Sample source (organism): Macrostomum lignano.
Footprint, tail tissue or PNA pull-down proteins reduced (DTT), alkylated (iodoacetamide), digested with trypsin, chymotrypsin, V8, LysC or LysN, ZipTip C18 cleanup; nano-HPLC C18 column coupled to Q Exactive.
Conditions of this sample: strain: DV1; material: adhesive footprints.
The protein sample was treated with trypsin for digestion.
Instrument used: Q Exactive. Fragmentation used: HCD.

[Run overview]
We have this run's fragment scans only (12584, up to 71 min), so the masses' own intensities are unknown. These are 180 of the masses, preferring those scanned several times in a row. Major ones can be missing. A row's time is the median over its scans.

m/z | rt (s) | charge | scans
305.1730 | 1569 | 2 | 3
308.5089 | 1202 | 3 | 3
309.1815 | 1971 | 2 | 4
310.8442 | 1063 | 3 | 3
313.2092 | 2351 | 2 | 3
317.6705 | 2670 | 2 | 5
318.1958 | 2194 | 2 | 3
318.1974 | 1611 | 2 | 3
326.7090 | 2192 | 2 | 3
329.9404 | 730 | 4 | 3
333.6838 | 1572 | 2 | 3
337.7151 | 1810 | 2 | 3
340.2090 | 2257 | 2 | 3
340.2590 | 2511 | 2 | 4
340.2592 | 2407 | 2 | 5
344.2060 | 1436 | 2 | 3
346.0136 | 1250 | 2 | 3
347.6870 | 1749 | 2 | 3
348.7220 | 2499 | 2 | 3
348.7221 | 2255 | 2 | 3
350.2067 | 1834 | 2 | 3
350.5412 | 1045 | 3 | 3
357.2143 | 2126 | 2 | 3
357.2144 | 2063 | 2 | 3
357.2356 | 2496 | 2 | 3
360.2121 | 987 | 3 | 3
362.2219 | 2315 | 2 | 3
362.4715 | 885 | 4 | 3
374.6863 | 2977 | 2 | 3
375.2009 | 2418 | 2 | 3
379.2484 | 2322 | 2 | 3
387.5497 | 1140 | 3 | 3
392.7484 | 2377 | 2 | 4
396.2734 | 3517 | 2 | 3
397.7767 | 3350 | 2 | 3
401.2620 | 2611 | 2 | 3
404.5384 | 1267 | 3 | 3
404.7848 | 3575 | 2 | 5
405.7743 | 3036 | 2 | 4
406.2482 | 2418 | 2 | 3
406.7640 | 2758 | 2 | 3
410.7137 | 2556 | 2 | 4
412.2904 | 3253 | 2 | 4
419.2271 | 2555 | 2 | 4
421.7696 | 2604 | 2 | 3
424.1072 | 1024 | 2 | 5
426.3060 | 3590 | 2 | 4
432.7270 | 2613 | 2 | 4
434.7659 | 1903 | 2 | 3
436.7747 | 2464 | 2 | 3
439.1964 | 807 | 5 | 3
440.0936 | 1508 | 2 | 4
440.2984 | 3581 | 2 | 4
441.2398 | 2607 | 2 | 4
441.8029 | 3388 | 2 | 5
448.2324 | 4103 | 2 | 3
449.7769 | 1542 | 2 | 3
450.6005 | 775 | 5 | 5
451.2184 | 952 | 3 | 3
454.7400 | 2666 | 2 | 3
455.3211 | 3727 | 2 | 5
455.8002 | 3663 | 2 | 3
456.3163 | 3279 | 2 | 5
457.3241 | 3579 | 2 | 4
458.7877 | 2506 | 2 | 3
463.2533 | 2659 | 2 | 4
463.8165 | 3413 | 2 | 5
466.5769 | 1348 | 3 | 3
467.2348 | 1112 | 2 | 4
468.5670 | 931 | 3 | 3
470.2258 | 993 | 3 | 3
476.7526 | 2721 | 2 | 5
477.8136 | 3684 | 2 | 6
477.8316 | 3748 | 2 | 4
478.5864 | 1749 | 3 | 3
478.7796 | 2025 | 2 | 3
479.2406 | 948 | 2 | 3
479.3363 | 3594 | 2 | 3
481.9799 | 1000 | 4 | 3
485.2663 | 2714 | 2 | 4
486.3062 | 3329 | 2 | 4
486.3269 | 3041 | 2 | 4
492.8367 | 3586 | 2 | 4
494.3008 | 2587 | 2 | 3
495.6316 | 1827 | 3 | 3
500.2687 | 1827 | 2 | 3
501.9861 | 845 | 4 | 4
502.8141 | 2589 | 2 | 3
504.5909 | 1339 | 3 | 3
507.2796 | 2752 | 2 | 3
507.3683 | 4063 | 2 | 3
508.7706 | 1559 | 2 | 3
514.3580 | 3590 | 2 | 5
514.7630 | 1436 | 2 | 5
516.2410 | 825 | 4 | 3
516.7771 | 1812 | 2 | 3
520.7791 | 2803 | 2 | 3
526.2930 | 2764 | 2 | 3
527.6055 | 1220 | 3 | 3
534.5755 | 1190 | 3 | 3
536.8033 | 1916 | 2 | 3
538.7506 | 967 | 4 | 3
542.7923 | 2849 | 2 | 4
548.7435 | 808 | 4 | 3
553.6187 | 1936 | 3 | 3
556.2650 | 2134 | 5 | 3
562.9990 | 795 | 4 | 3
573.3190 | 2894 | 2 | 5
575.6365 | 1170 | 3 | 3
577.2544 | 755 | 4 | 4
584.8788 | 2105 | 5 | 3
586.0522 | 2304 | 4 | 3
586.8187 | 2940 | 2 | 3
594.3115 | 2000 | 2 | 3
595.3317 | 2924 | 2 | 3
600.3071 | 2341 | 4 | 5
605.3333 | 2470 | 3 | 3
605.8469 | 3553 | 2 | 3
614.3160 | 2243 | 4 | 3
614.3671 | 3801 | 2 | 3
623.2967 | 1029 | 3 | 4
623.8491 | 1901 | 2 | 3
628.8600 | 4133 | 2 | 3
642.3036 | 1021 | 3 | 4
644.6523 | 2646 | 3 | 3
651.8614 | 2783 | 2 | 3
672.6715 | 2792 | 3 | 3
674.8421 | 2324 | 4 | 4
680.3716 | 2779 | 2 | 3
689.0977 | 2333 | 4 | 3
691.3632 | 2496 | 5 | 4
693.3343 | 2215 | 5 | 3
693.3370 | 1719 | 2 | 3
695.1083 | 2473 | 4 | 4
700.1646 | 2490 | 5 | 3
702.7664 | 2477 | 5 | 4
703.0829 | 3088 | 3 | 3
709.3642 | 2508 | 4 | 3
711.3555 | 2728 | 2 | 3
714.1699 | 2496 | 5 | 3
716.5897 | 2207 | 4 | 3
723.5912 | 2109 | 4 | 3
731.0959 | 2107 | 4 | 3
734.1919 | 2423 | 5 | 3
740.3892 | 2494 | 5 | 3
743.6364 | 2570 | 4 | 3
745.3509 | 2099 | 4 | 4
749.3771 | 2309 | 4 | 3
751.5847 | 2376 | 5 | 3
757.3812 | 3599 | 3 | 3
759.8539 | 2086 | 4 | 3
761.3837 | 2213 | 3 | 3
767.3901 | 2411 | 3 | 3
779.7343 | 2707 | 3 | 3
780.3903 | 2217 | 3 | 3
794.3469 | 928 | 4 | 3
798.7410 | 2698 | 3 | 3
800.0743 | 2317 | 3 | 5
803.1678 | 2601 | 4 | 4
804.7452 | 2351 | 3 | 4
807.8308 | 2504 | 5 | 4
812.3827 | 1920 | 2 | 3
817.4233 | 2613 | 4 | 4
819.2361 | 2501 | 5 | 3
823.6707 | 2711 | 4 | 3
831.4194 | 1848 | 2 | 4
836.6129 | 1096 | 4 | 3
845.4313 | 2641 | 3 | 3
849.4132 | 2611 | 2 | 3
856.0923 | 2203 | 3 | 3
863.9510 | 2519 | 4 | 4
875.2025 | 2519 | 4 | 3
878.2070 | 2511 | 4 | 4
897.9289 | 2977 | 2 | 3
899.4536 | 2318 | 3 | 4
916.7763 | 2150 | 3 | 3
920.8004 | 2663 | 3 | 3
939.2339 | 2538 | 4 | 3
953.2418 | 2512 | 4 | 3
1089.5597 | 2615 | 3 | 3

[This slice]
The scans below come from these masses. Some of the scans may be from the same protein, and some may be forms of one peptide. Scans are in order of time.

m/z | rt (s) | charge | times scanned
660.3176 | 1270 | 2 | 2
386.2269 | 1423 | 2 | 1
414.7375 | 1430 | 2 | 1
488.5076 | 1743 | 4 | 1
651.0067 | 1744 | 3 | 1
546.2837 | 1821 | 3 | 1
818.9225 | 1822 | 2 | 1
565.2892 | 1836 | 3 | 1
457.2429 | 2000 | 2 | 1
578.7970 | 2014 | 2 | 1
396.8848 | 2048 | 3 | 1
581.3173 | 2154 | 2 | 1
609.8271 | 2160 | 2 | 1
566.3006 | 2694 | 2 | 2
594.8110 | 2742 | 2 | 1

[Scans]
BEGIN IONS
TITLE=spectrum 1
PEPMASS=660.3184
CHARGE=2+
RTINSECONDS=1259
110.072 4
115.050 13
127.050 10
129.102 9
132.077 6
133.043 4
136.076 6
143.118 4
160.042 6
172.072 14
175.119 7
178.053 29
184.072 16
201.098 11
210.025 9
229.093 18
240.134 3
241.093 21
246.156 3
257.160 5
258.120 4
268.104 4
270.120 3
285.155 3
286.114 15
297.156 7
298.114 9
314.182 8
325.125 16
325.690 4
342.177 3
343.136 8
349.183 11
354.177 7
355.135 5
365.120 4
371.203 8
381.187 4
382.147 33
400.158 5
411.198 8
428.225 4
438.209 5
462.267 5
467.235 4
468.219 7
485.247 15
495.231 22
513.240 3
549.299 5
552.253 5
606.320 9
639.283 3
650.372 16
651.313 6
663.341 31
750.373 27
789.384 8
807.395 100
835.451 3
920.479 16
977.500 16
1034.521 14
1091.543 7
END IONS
Best match: GGGGGGGGFRNDRR, 99%
Identified fragments: b2 at 115.050, b3 at 172.072, y1 at 175.119, a4 at 201.098, b4 at 229.093, a5 at 258.120, b5-H2O at 268.104, b5 at 286.114, b6-H2O at 325.125, b6 at 343.136, b7-H2O at 382.147, b7 at 400.158, precursor-H2O²⁺ at 651.313, y7 at 920.479, y8 at 977.500, y9 at 1034.521, y10 at 1091.543

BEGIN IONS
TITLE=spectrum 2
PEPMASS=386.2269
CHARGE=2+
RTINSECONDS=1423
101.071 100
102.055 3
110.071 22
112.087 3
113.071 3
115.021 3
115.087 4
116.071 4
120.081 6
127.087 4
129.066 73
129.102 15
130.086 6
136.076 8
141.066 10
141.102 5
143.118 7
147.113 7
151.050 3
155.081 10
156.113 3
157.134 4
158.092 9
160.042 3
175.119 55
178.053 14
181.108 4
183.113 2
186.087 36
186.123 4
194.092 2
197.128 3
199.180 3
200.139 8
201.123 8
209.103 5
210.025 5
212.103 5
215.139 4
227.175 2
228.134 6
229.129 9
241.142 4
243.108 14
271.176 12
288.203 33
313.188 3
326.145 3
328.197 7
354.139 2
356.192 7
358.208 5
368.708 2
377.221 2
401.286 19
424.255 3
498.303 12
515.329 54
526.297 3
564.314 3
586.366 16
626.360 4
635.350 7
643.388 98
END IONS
Best match: GAGANILR, 99%
Identified fragments: a2 at 101.071, imm(R-NH3) at 112.087, b2 at 129.066, a3 at 158.092, y1 at 175.119, b3 at 186.087, internal IL-CO at 199.180, internal NI-CO at 200.139, internal IL at 227.175, internal NI at 228.134, internal GAN at 243.108, y2-NH3 at 271.176, y2 at 288.203, b5-NH3 at 354.139, internal GANI at 356.192, precursor-H2O²⁺ at 377.221, y3 at 401.286, y4-NH3 at 498.303, y4 at 515.329, y5 at 586.366, y6-NH3 at 626.360, y6 at 643.388

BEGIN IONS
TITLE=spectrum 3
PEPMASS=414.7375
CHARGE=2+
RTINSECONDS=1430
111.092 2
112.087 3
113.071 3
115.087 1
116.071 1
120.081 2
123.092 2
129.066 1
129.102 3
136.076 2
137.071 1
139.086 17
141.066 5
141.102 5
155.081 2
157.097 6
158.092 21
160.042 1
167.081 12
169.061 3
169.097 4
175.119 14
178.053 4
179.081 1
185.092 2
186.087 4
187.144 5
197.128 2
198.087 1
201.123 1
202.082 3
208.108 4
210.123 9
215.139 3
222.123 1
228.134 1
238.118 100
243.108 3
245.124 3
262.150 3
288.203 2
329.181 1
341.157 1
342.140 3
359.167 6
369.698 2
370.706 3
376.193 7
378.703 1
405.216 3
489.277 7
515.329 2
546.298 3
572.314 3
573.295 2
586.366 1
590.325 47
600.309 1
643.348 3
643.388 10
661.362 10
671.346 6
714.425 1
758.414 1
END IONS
Best match: (+57.02)-GAGANILR, 40%; alternatively another sequence or form, 60%
Identified fragments: imm(R-NH3) at 112.087, a2 at 158.092, y1 at 175.119, b2 at 186.087, b3 at 243.108, y2 at 288.203, y4 at 515.329, y5 at 586.366, y6 at 643.388, y7 at 714.425

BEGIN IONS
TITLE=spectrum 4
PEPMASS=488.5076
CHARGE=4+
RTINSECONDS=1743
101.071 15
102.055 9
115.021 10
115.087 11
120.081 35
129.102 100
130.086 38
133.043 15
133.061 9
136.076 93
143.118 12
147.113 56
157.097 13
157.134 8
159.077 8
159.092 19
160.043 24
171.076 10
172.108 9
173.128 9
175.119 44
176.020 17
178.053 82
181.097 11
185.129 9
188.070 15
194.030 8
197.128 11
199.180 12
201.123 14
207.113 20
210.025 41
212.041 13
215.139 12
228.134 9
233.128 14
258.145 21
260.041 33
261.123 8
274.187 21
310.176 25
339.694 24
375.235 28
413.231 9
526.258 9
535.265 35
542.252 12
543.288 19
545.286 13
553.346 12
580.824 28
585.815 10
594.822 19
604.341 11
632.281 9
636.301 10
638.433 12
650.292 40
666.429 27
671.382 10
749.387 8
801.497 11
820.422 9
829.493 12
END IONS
Best match: TGRLDKPYTGVIDC(+57.02)TVR, 99%
Identified fragments: imm(C(cam)) at 133.043, imm(Y) at 136.076, b2 at 159.077, y1 at 175.119, internal TGV at 258.145, y2 at 274.187, y3 at 375.235, b14³⁺ at 526.258, y4 at 535.265, b5 at 543.288, b10²⁺ at 545.286, b11-H2O²⁺ at 585.815, b11²⁺ at 594.822, y5-H2O at 632.281, y5 at 650.292, b6 at 671.382

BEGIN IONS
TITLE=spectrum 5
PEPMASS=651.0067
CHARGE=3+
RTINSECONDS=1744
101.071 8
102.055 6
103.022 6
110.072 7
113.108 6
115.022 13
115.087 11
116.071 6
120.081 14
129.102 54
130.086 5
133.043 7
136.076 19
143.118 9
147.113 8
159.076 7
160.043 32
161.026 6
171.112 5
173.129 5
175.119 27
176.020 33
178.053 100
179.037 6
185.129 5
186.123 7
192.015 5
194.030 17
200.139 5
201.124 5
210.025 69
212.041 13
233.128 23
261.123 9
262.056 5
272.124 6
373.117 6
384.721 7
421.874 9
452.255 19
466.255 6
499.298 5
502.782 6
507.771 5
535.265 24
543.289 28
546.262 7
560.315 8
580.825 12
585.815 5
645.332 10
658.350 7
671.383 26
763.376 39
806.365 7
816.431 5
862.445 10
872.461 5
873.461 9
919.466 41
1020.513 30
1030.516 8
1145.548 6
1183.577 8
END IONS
Same neutral mass as scan 4, at another charge and at about the same time. The peaks in common include that scan's b2, b5, b6, y1 and y4.
Best match: TGRLDKPYTGVIDC(+57.02)TVR, 99%
Identified fragments: imm(C(cam)) at 133.043, imm(Y) at 136.076, b2 at 159.076, y1 at 175.119, b7²⁺ at 384.721, b8²⁺ at 466.255, b9-H2O²⁺ at 507.771, y4 at 535.265, b5 at 543.289, b11-H2O²⁺ at 585.815, precursor-NH3³⁺ at 645.332, b6 at 671.383, y6 at 763.376, y7 at 862.445, y8 at 919.466, y9 at 1020.513, y10 at 1183.577

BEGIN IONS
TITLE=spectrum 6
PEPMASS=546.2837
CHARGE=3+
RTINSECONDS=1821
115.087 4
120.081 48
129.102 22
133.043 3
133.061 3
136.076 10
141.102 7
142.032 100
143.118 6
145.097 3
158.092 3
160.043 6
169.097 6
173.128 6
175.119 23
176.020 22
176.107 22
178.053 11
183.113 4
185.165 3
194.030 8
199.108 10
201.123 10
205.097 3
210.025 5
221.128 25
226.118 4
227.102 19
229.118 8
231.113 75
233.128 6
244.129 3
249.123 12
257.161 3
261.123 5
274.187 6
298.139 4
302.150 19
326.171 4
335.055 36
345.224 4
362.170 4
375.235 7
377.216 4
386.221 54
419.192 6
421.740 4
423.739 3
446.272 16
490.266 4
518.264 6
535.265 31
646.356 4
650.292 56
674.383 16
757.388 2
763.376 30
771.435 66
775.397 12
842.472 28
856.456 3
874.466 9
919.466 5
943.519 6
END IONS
Relative to scan 5, this peptide measures about 314.17 Da lighter. Recurring here: scan 5's y1, y4, y6 and y8. Moved by the same mass: that scan's b5 to 229.118 (b2 here).
Best match: LDKPYTGVIDC(+57.02)TVR, 99%
Identified fragments: imm(C(cam)) at 133.043, imm(Y) at 136.076, y1-NH3 at 158.092, y1 at 175.119, a2 at 201.123, b2 at 229.118, y2-NH3 at 257.161, y2 at 274.187, internal PYT at 362.170, y3 at 375.235, internal PYTG at 419.192, internal KPYT at 490.266, internal PYTGV at 518.264, y4 at 535.265, y5 at 650.292, b7-H2O at 757.388, y6 at 763.376, b7 at 775.397, b8-H2O at 856.456, b8 at 874.466, y8 at 919.466
Further peaks fit a co-eluting peptide: FTAPEVTAVR [z=2] - b2 at 249.123, y3 at 345.224, y4 at 446.272, y6 at 674.383, y7 at 771.435, y8 at 842.472, y9 at 943.519

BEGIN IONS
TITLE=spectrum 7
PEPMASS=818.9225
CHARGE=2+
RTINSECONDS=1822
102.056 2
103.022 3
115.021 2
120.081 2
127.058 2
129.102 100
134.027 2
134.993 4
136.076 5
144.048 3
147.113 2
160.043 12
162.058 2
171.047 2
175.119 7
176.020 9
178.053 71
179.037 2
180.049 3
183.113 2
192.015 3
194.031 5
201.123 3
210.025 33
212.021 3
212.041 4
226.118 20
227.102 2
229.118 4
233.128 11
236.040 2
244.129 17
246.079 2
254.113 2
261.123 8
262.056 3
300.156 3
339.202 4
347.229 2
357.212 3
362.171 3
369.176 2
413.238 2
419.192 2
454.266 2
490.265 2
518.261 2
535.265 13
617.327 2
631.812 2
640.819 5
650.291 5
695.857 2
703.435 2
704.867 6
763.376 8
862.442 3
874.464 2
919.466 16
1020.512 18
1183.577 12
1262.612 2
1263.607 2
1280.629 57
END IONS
The same neutral mass as scan 6, at another charge and at about the same time. The peaks in common include that scan's b2, b8, y1, y4, y5, y6 and y8.
Best match: LDKPYTGVIDC(+57.02)TVR, 99%
Identified fragments: imm(Y) at 136.076, y1 at 175.119, a2 at 201.123, b2 at 229.118, b3-H2O at 339.202, b3 at 357.212, internal PYT at 362.171, internal PYTG at 419.192, b4 at 454.266, internal KPYT at 490.265, internal PYTGV at 518.261, y4 at 535.265, b5 at 617.327, b11²⁺ at 631.812, y11²⁺ at 640.819, y5 at 650.291, y12-H2O²⁺ at 695.857, y12²⁺ at 704.867, y6 at 763.376, y7 at 862.442, b8 at 874.464, y8 at 919.466, y9 at 1020.512, y10 at 1183.577, b11 at 1262.612, y11-NH3 at 1263.607, y11 at 1280.629

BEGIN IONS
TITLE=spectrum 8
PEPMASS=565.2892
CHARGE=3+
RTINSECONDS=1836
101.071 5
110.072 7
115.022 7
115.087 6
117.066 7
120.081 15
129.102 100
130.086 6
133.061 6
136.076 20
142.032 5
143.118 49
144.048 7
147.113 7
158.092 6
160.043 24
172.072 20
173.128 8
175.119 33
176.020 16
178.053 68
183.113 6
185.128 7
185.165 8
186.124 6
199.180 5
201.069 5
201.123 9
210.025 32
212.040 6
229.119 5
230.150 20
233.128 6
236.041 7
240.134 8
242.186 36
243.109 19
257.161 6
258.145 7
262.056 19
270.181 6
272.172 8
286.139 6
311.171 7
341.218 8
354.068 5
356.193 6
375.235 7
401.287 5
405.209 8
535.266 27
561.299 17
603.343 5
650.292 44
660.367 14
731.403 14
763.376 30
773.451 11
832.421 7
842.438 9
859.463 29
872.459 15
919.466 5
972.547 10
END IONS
Compared with scan 7, this peptide measures about 57.02 Da heavier. Recurring here: scan 7's y1, y4, y5, y6 and y8. Moved by the same mass: scan 7's b2 to 286.139.
Best match: (+57.02)-LDKPYTGVIDC(+57.02)TVR, 55%; alternatively LDK(+57.02)PYTGVIDC(+57.02)TVR, 5%; alternatively another sequence or form, 40%
The site of the modification is ambiguous.
Identified fragments, assuming the first: imm(Y) at 136.076, a1 at 143.118, y1-NH3 at 158.092, y1 at 175.119, y2-NH3 at 257.161, a2 at 258.145, internal GVI at 270.181, b2 at 286.139, y3 at 375.235, y4 at 535.266, y5 at 650.292, y6 at 763.376, b7 at 832.421, y8 at 919.466

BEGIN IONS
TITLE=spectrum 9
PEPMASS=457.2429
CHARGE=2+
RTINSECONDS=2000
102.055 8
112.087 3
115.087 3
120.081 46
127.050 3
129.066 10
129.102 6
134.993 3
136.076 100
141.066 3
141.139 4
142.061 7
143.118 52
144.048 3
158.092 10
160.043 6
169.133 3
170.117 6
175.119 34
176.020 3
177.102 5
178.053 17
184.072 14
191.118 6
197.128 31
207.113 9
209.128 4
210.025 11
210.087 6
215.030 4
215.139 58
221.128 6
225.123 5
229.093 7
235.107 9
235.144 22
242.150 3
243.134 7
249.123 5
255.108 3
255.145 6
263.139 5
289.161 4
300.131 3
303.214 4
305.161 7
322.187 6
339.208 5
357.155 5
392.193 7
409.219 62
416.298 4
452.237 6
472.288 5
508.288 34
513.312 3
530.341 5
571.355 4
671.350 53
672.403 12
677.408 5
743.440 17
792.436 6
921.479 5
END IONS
Best match: EIYVSFR, 98%
Identified fragments: a1 at 102.055, imm(R-NH3) at 112.087, imm(F) at 120.081, imm(Y) at 136.076, y1-NH3 at 158.092, y1 at 175.119, internal SF-CO at 207.113, a2 at 215.139, b2-H2O at 225.123, internal SF at 235.107, internal YV-CO at 235.144, b2 at 243.134, internal YV at 263.139, y2-NH3 at 305.161, y2 at 322.187, y3-NH3 at 392.193, y3 at 409.219, y4 at 508.288, y5 at 671.350

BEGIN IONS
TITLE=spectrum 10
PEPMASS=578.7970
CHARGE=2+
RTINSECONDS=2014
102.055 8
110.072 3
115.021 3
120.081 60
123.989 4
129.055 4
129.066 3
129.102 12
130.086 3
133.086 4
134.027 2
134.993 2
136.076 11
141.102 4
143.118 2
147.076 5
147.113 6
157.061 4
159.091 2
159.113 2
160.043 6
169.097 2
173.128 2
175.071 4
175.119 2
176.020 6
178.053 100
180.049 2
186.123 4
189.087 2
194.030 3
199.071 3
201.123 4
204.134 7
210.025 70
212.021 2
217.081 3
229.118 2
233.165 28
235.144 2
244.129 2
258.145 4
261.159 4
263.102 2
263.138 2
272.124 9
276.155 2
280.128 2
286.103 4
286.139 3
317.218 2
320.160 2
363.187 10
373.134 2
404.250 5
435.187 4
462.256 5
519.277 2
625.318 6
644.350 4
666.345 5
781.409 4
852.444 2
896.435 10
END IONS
Best match: FLDGVYVSEK, 99%
Identified fragments: imm(E) at 102.055, imm(F) at 120.081, y1-H2O at 129.102, y1-NH3 at 130.086, imm(Y) at 136.076, y1 at 147.113, a2 at 233.165, y2-H2O at 258.145, b2 at 261.159, internal DGV at 272.124, y2 at 276.155, internal LDG at 286.139, internal GVY at 320.160, y3 at 363.187, internal DGVY at 435.187, y4 at 462.256, y5 at 625.318, y7 at 781.409, y8 at 896.435

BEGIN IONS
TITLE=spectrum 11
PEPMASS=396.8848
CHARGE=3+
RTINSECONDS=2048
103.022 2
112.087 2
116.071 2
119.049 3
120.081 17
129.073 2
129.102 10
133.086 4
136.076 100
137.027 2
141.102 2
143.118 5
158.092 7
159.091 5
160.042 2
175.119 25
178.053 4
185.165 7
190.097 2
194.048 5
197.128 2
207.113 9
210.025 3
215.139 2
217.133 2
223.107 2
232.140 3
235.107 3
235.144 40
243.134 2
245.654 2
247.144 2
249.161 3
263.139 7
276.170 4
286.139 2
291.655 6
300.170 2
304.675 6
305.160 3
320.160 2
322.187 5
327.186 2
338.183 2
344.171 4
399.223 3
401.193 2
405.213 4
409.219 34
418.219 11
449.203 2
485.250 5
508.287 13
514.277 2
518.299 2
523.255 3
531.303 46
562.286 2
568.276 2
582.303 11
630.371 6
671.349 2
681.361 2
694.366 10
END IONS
Compared with scan 9, the neutral mass is about 275.16 Da heavier. Shared peaks include scan 9's y1, y2, y3, y4 and y5. Moved by the same mass: scan 9's b2 to 518.299 (b4 here).
Best match: FKEIYVSFR, 99%
Identified fragments: imm(R-NH3) at 112.087, imm(F) at 120.081, imm(Y) at 136.076, y1-NH3 at 158.092, y1 at 175.119, internal SF-CO at 207.113, internal EI-CO at 215.139, internal SF at 235.107, internal YV-CO at 235.144, internal EI at 243.134, internal YV at 263.139, b2 at 276.170, y2-NH3 at 305.160, y2 at 322.187, b3 at 405.213, y3 at 409.219, y4 at 508.287, b4 at 518.299, y5 at 671.349, b5 at 681.361

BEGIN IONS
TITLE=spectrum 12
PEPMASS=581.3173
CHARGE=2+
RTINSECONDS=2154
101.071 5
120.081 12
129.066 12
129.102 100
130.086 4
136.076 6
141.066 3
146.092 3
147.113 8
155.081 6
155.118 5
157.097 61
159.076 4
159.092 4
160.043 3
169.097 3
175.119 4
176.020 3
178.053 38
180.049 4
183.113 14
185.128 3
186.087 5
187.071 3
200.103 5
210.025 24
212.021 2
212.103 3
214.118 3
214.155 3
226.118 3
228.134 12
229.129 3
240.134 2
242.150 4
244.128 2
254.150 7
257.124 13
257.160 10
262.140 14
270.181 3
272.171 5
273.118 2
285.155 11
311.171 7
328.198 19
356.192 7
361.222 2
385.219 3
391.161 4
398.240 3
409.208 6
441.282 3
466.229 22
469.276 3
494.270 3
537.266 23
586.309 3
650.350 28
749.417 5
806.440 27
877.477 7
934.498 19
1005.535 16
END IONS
Best match: GVAGAGVLAGFDK, 99%
Identified fragments: internal AG-CO at 101.071, imm(F) at 120.081, internal AG at 129.066, a2 at 129.102, y1-NH3 at 130.086, y1 at 147.113, b2 at 157.097, internal LA at 185.128, internal GAG at 186.087, internal AGA at 200.103, b3 at 228.134, internal LAG at 242.150, y2-H2O at 244.128, internal AGAG at 257.124, a4 at 257.160, y2 at 262.140, internal GVL at 270.181, b4 at 285.155, a5 at 328.198, b5 at 356.192, internal AGFD at 391.161, y3 at 409.208, y4 at 466.229, b7-H2O at 494.270, y5 at 537.266, y6 at 650.350, y7 at 749.417, y8 at 806.440, y9 at 877.477, y10 at 934.498, y11 at 1005.535

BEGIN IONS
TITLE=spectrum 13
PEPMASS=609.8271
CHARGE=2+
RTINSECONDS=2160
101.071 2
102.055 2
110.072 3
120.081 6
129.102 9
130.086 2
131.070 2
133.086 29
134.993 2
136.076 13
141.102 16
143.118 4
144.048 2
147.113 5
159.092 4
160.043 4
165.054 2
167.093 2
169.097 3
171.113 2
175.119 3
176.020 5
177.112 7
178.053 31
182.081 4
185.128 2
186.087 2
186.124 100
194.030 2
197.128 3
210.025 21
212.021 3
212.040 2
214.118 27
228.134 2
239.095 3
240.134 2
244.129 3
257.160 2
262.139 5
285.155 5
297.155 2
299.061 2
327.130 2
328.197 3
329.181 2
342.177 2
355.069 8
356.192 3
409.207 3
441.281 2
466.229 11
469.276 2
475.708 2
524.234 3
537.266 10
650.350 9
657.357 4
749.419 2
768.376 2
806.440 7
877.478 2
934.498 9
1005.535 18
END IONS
Against scan 12, the neutral mass is about 57.02 Da heavier. The peaks in common include that scan's y4, y5, y6, y7, y8, y9, y10 and y11. Shifted by that mass: that scan's b2 to 214.118, b3 to 285.155, b4 to 342.177.
Best match: (+57.02)-GVAGAGVLAGFDK, 70%; alternatively another sequence or form, 30%
Identified fragments: imm(F) at 120.081, y1-H2O at 129.102, y1-NH3 at 130.086, internal VA-CO at 143.118, y1 at 147.113, internal VA at 171.113, internal LA at 185.128, internal GAG at 186.087, a2 at 186.124, b2 at 214.118, internal VAG at 228.134, y2-H2O at 244.129, a3 at 257.160, y2 at 262.139, b3 at 285.155, b4 at 342.177, y3 at 409.207, y4 at 466.229, y5 at 537.266, y6 at 650.350, y7 at 749.419, y8 at 806.440, y9 at 877.478, y10 at 934.498, y11 at 1005.535

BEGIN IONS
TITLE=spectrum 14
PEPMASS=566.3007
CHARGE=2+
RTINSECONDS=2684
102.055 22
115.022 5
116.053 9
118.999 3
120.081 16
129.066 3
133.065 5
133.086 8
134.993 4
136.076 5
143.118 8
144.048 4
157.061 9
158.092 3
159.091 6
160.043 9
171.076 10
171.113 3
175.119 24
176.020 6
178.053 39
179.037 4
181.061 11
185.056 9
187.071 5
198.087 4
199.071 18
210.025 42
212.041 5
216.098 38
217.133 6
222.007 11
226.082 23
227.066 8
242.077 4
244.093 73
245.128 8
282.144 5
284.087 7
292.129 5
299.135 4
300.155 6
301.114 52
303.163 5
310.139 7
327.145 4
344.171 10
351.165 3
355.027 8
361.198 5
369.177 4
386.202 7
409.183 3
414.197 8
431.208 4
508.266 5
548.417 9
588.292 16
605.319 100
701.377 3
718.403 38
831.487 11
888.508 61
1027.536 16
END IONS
Best match: NEGLLPFWR, 99%
Identified fragments: imm(E) at 102.055, imm(F) at 120.081, internal GL-CO at 143.118, y1-NH3 at 158.092, imm(W) at 159.091, internal GL at 171.113, y1 at 175.119, internal EG at 187.071, a2 at 216.098, internal PF-CO at 217.133, b2-H2O at 226.082, b2-NH3 at 227.066, b2 at 244.093, internal PF at 245.128, internal EGL-H2O at 282.144, b3-NH3 at 284.087, internal EGL at 300.155, b3 at 301.114, y4²⁺ at 303.163, y2-NH3 at 344.171, y2 at 361.198, a4 at 386.202, b4 at 414.197, internal PFW at 431.208, y3 at 508.266, y4-NH3 at 588.292, y4 at 605.319, y5-NH3 at 701.377, y5 at 718.403, y6 at 831.487, y7 at 888.508

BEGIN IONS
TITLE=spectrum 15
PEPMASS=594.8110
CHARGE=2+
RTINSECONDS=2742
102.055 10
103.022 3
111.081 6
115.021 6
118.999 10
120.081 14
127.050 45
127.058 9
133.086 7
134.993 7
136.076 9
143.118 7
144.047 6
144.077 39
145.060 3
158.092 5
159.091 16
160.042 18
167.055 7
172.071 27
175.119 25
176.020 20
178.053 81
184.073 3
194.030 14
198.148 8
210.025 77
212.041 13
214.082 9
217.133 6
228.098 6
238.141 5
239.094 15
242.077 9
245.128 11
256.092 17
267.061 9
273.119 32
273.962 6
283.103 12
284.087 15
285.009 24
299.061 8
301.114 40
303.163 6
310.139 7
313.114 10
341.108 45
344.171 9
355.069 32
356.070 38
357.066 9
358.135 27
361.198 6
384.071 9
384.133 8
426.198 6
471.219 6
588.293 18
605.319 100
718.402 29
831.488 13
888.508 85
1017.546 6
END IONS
Against scan 14, this peptide measures about 57.02 Da heavier. Shared peaks include scan 14's y1, y2, y4, y4²⁺, y5, y6 and y7. Moved by the same mass: that scan's b2 to 301.114, b3 to 358.135, b4 to 471.219.
Best match: (+57.02)-NEGLLPFWR, 75%; alternatively another sequence or form, 25%
Identified fragments: imm(E) at 102.055, imm(F) at 120.081, a1 at 144.077, y1-NH3 at 158.092, imm(W) at 159.091, b1 at 172.071, y1 at 175.119, internal PF-CO at 217.133, internal PF at 245.128, a2 at 273.119, b2-H2O at 283.103, b2-NH3 at 284.087, b2 at 301.114, y4²⁺ at 303.163, b3-NH3 at 341.108, y2-NH3 at 344.171, b3 at 358.135, y2 at 361.198, b4 at 471.219, y4-NH3 at 588.293, y4 at 605.319, y5 at 718.402, y6 at 831.488, y7 at 888.508, y8 at 1017.546

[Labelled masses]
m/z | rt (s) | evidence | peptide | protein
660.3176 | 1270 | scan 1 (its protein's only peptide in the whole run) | GGGGGGGGFRNDRR | SAP domain-containing protein (A0A267GQ39) (rests on one peptide)
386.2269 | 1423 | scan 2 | GAGANILR | ADP/ATP translocase (A0A267FYQ0)
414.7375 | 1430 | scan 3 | (+57.02)-GAGANILR (only a guess) | ADP/ATP translocase (A0A267FYQ0), if the peptide is right
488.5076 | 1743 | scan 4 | TGRLDKPYTGVIDC(+57.02)TVR | ADP/ATP translocase (A0A267FYQ0)
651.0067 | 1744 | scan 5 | TGRLDKPYTGVIDC(+57.02)TVR | ADP/ATP translocase (A0A267FYQ0)
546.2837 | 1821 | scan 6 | LDKPYTGVIDC(+57.02)TVR | ADP/ATP translocase (A0A267FYQ0)
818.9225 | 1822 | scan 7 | LDKPYTGVIDC(+57.02)TVR | ADP/ATP translocase (A0A267FYQ0)
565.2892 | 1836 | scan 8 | (+57.02)-LDKPYTGVIDC(+57.02)TVR (uncertain) | ADP/ATP translocase (A0A267FYQ0), if the peptide is right
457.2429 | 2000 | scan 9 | EIYVSFR | ADP/ATP translocase (A0A267FYQ0)
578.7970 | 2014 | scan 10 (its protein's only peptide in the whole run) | FLDGVYVSEK | Cysteine protease (A0A1I8G4J3) (rests on one peptide)
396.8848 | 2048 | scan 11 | FKEIYVSFR | ADP/ATP translocase (A0A267FYQ0)
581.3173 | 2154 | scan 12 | GVAGAGVLAGFDK | ADP/ATP translocase (A0A267FYQ0)
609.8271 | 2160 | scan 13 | (+57.02)-GVAGAGVLAGFDK (uncertain) | ADP/ATP translocase (A0A267FYQ0), if the peptide is right
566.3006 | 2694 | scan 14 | NEGLLPFWR | ADP/ATP translocase (A0A267FYQ0)
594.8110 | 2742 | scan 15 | (+57.02)-NEGLLPFWR (uncertain) | ADP/ATP translocase (A0A267FYQ0), if the peptide is right

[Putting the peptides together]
- Scans 2, 4, 5, 6, 7, 9, 11, 12 and 14: 7 peptides of ADP/ATP translocase (BOX15_Mlig015634g1, A0A267FYQ0). These scans cover residues 50-66, 70-78 and 276-305 of its 312 residues. Scans 3, 8, 13 and 15 may belong here too.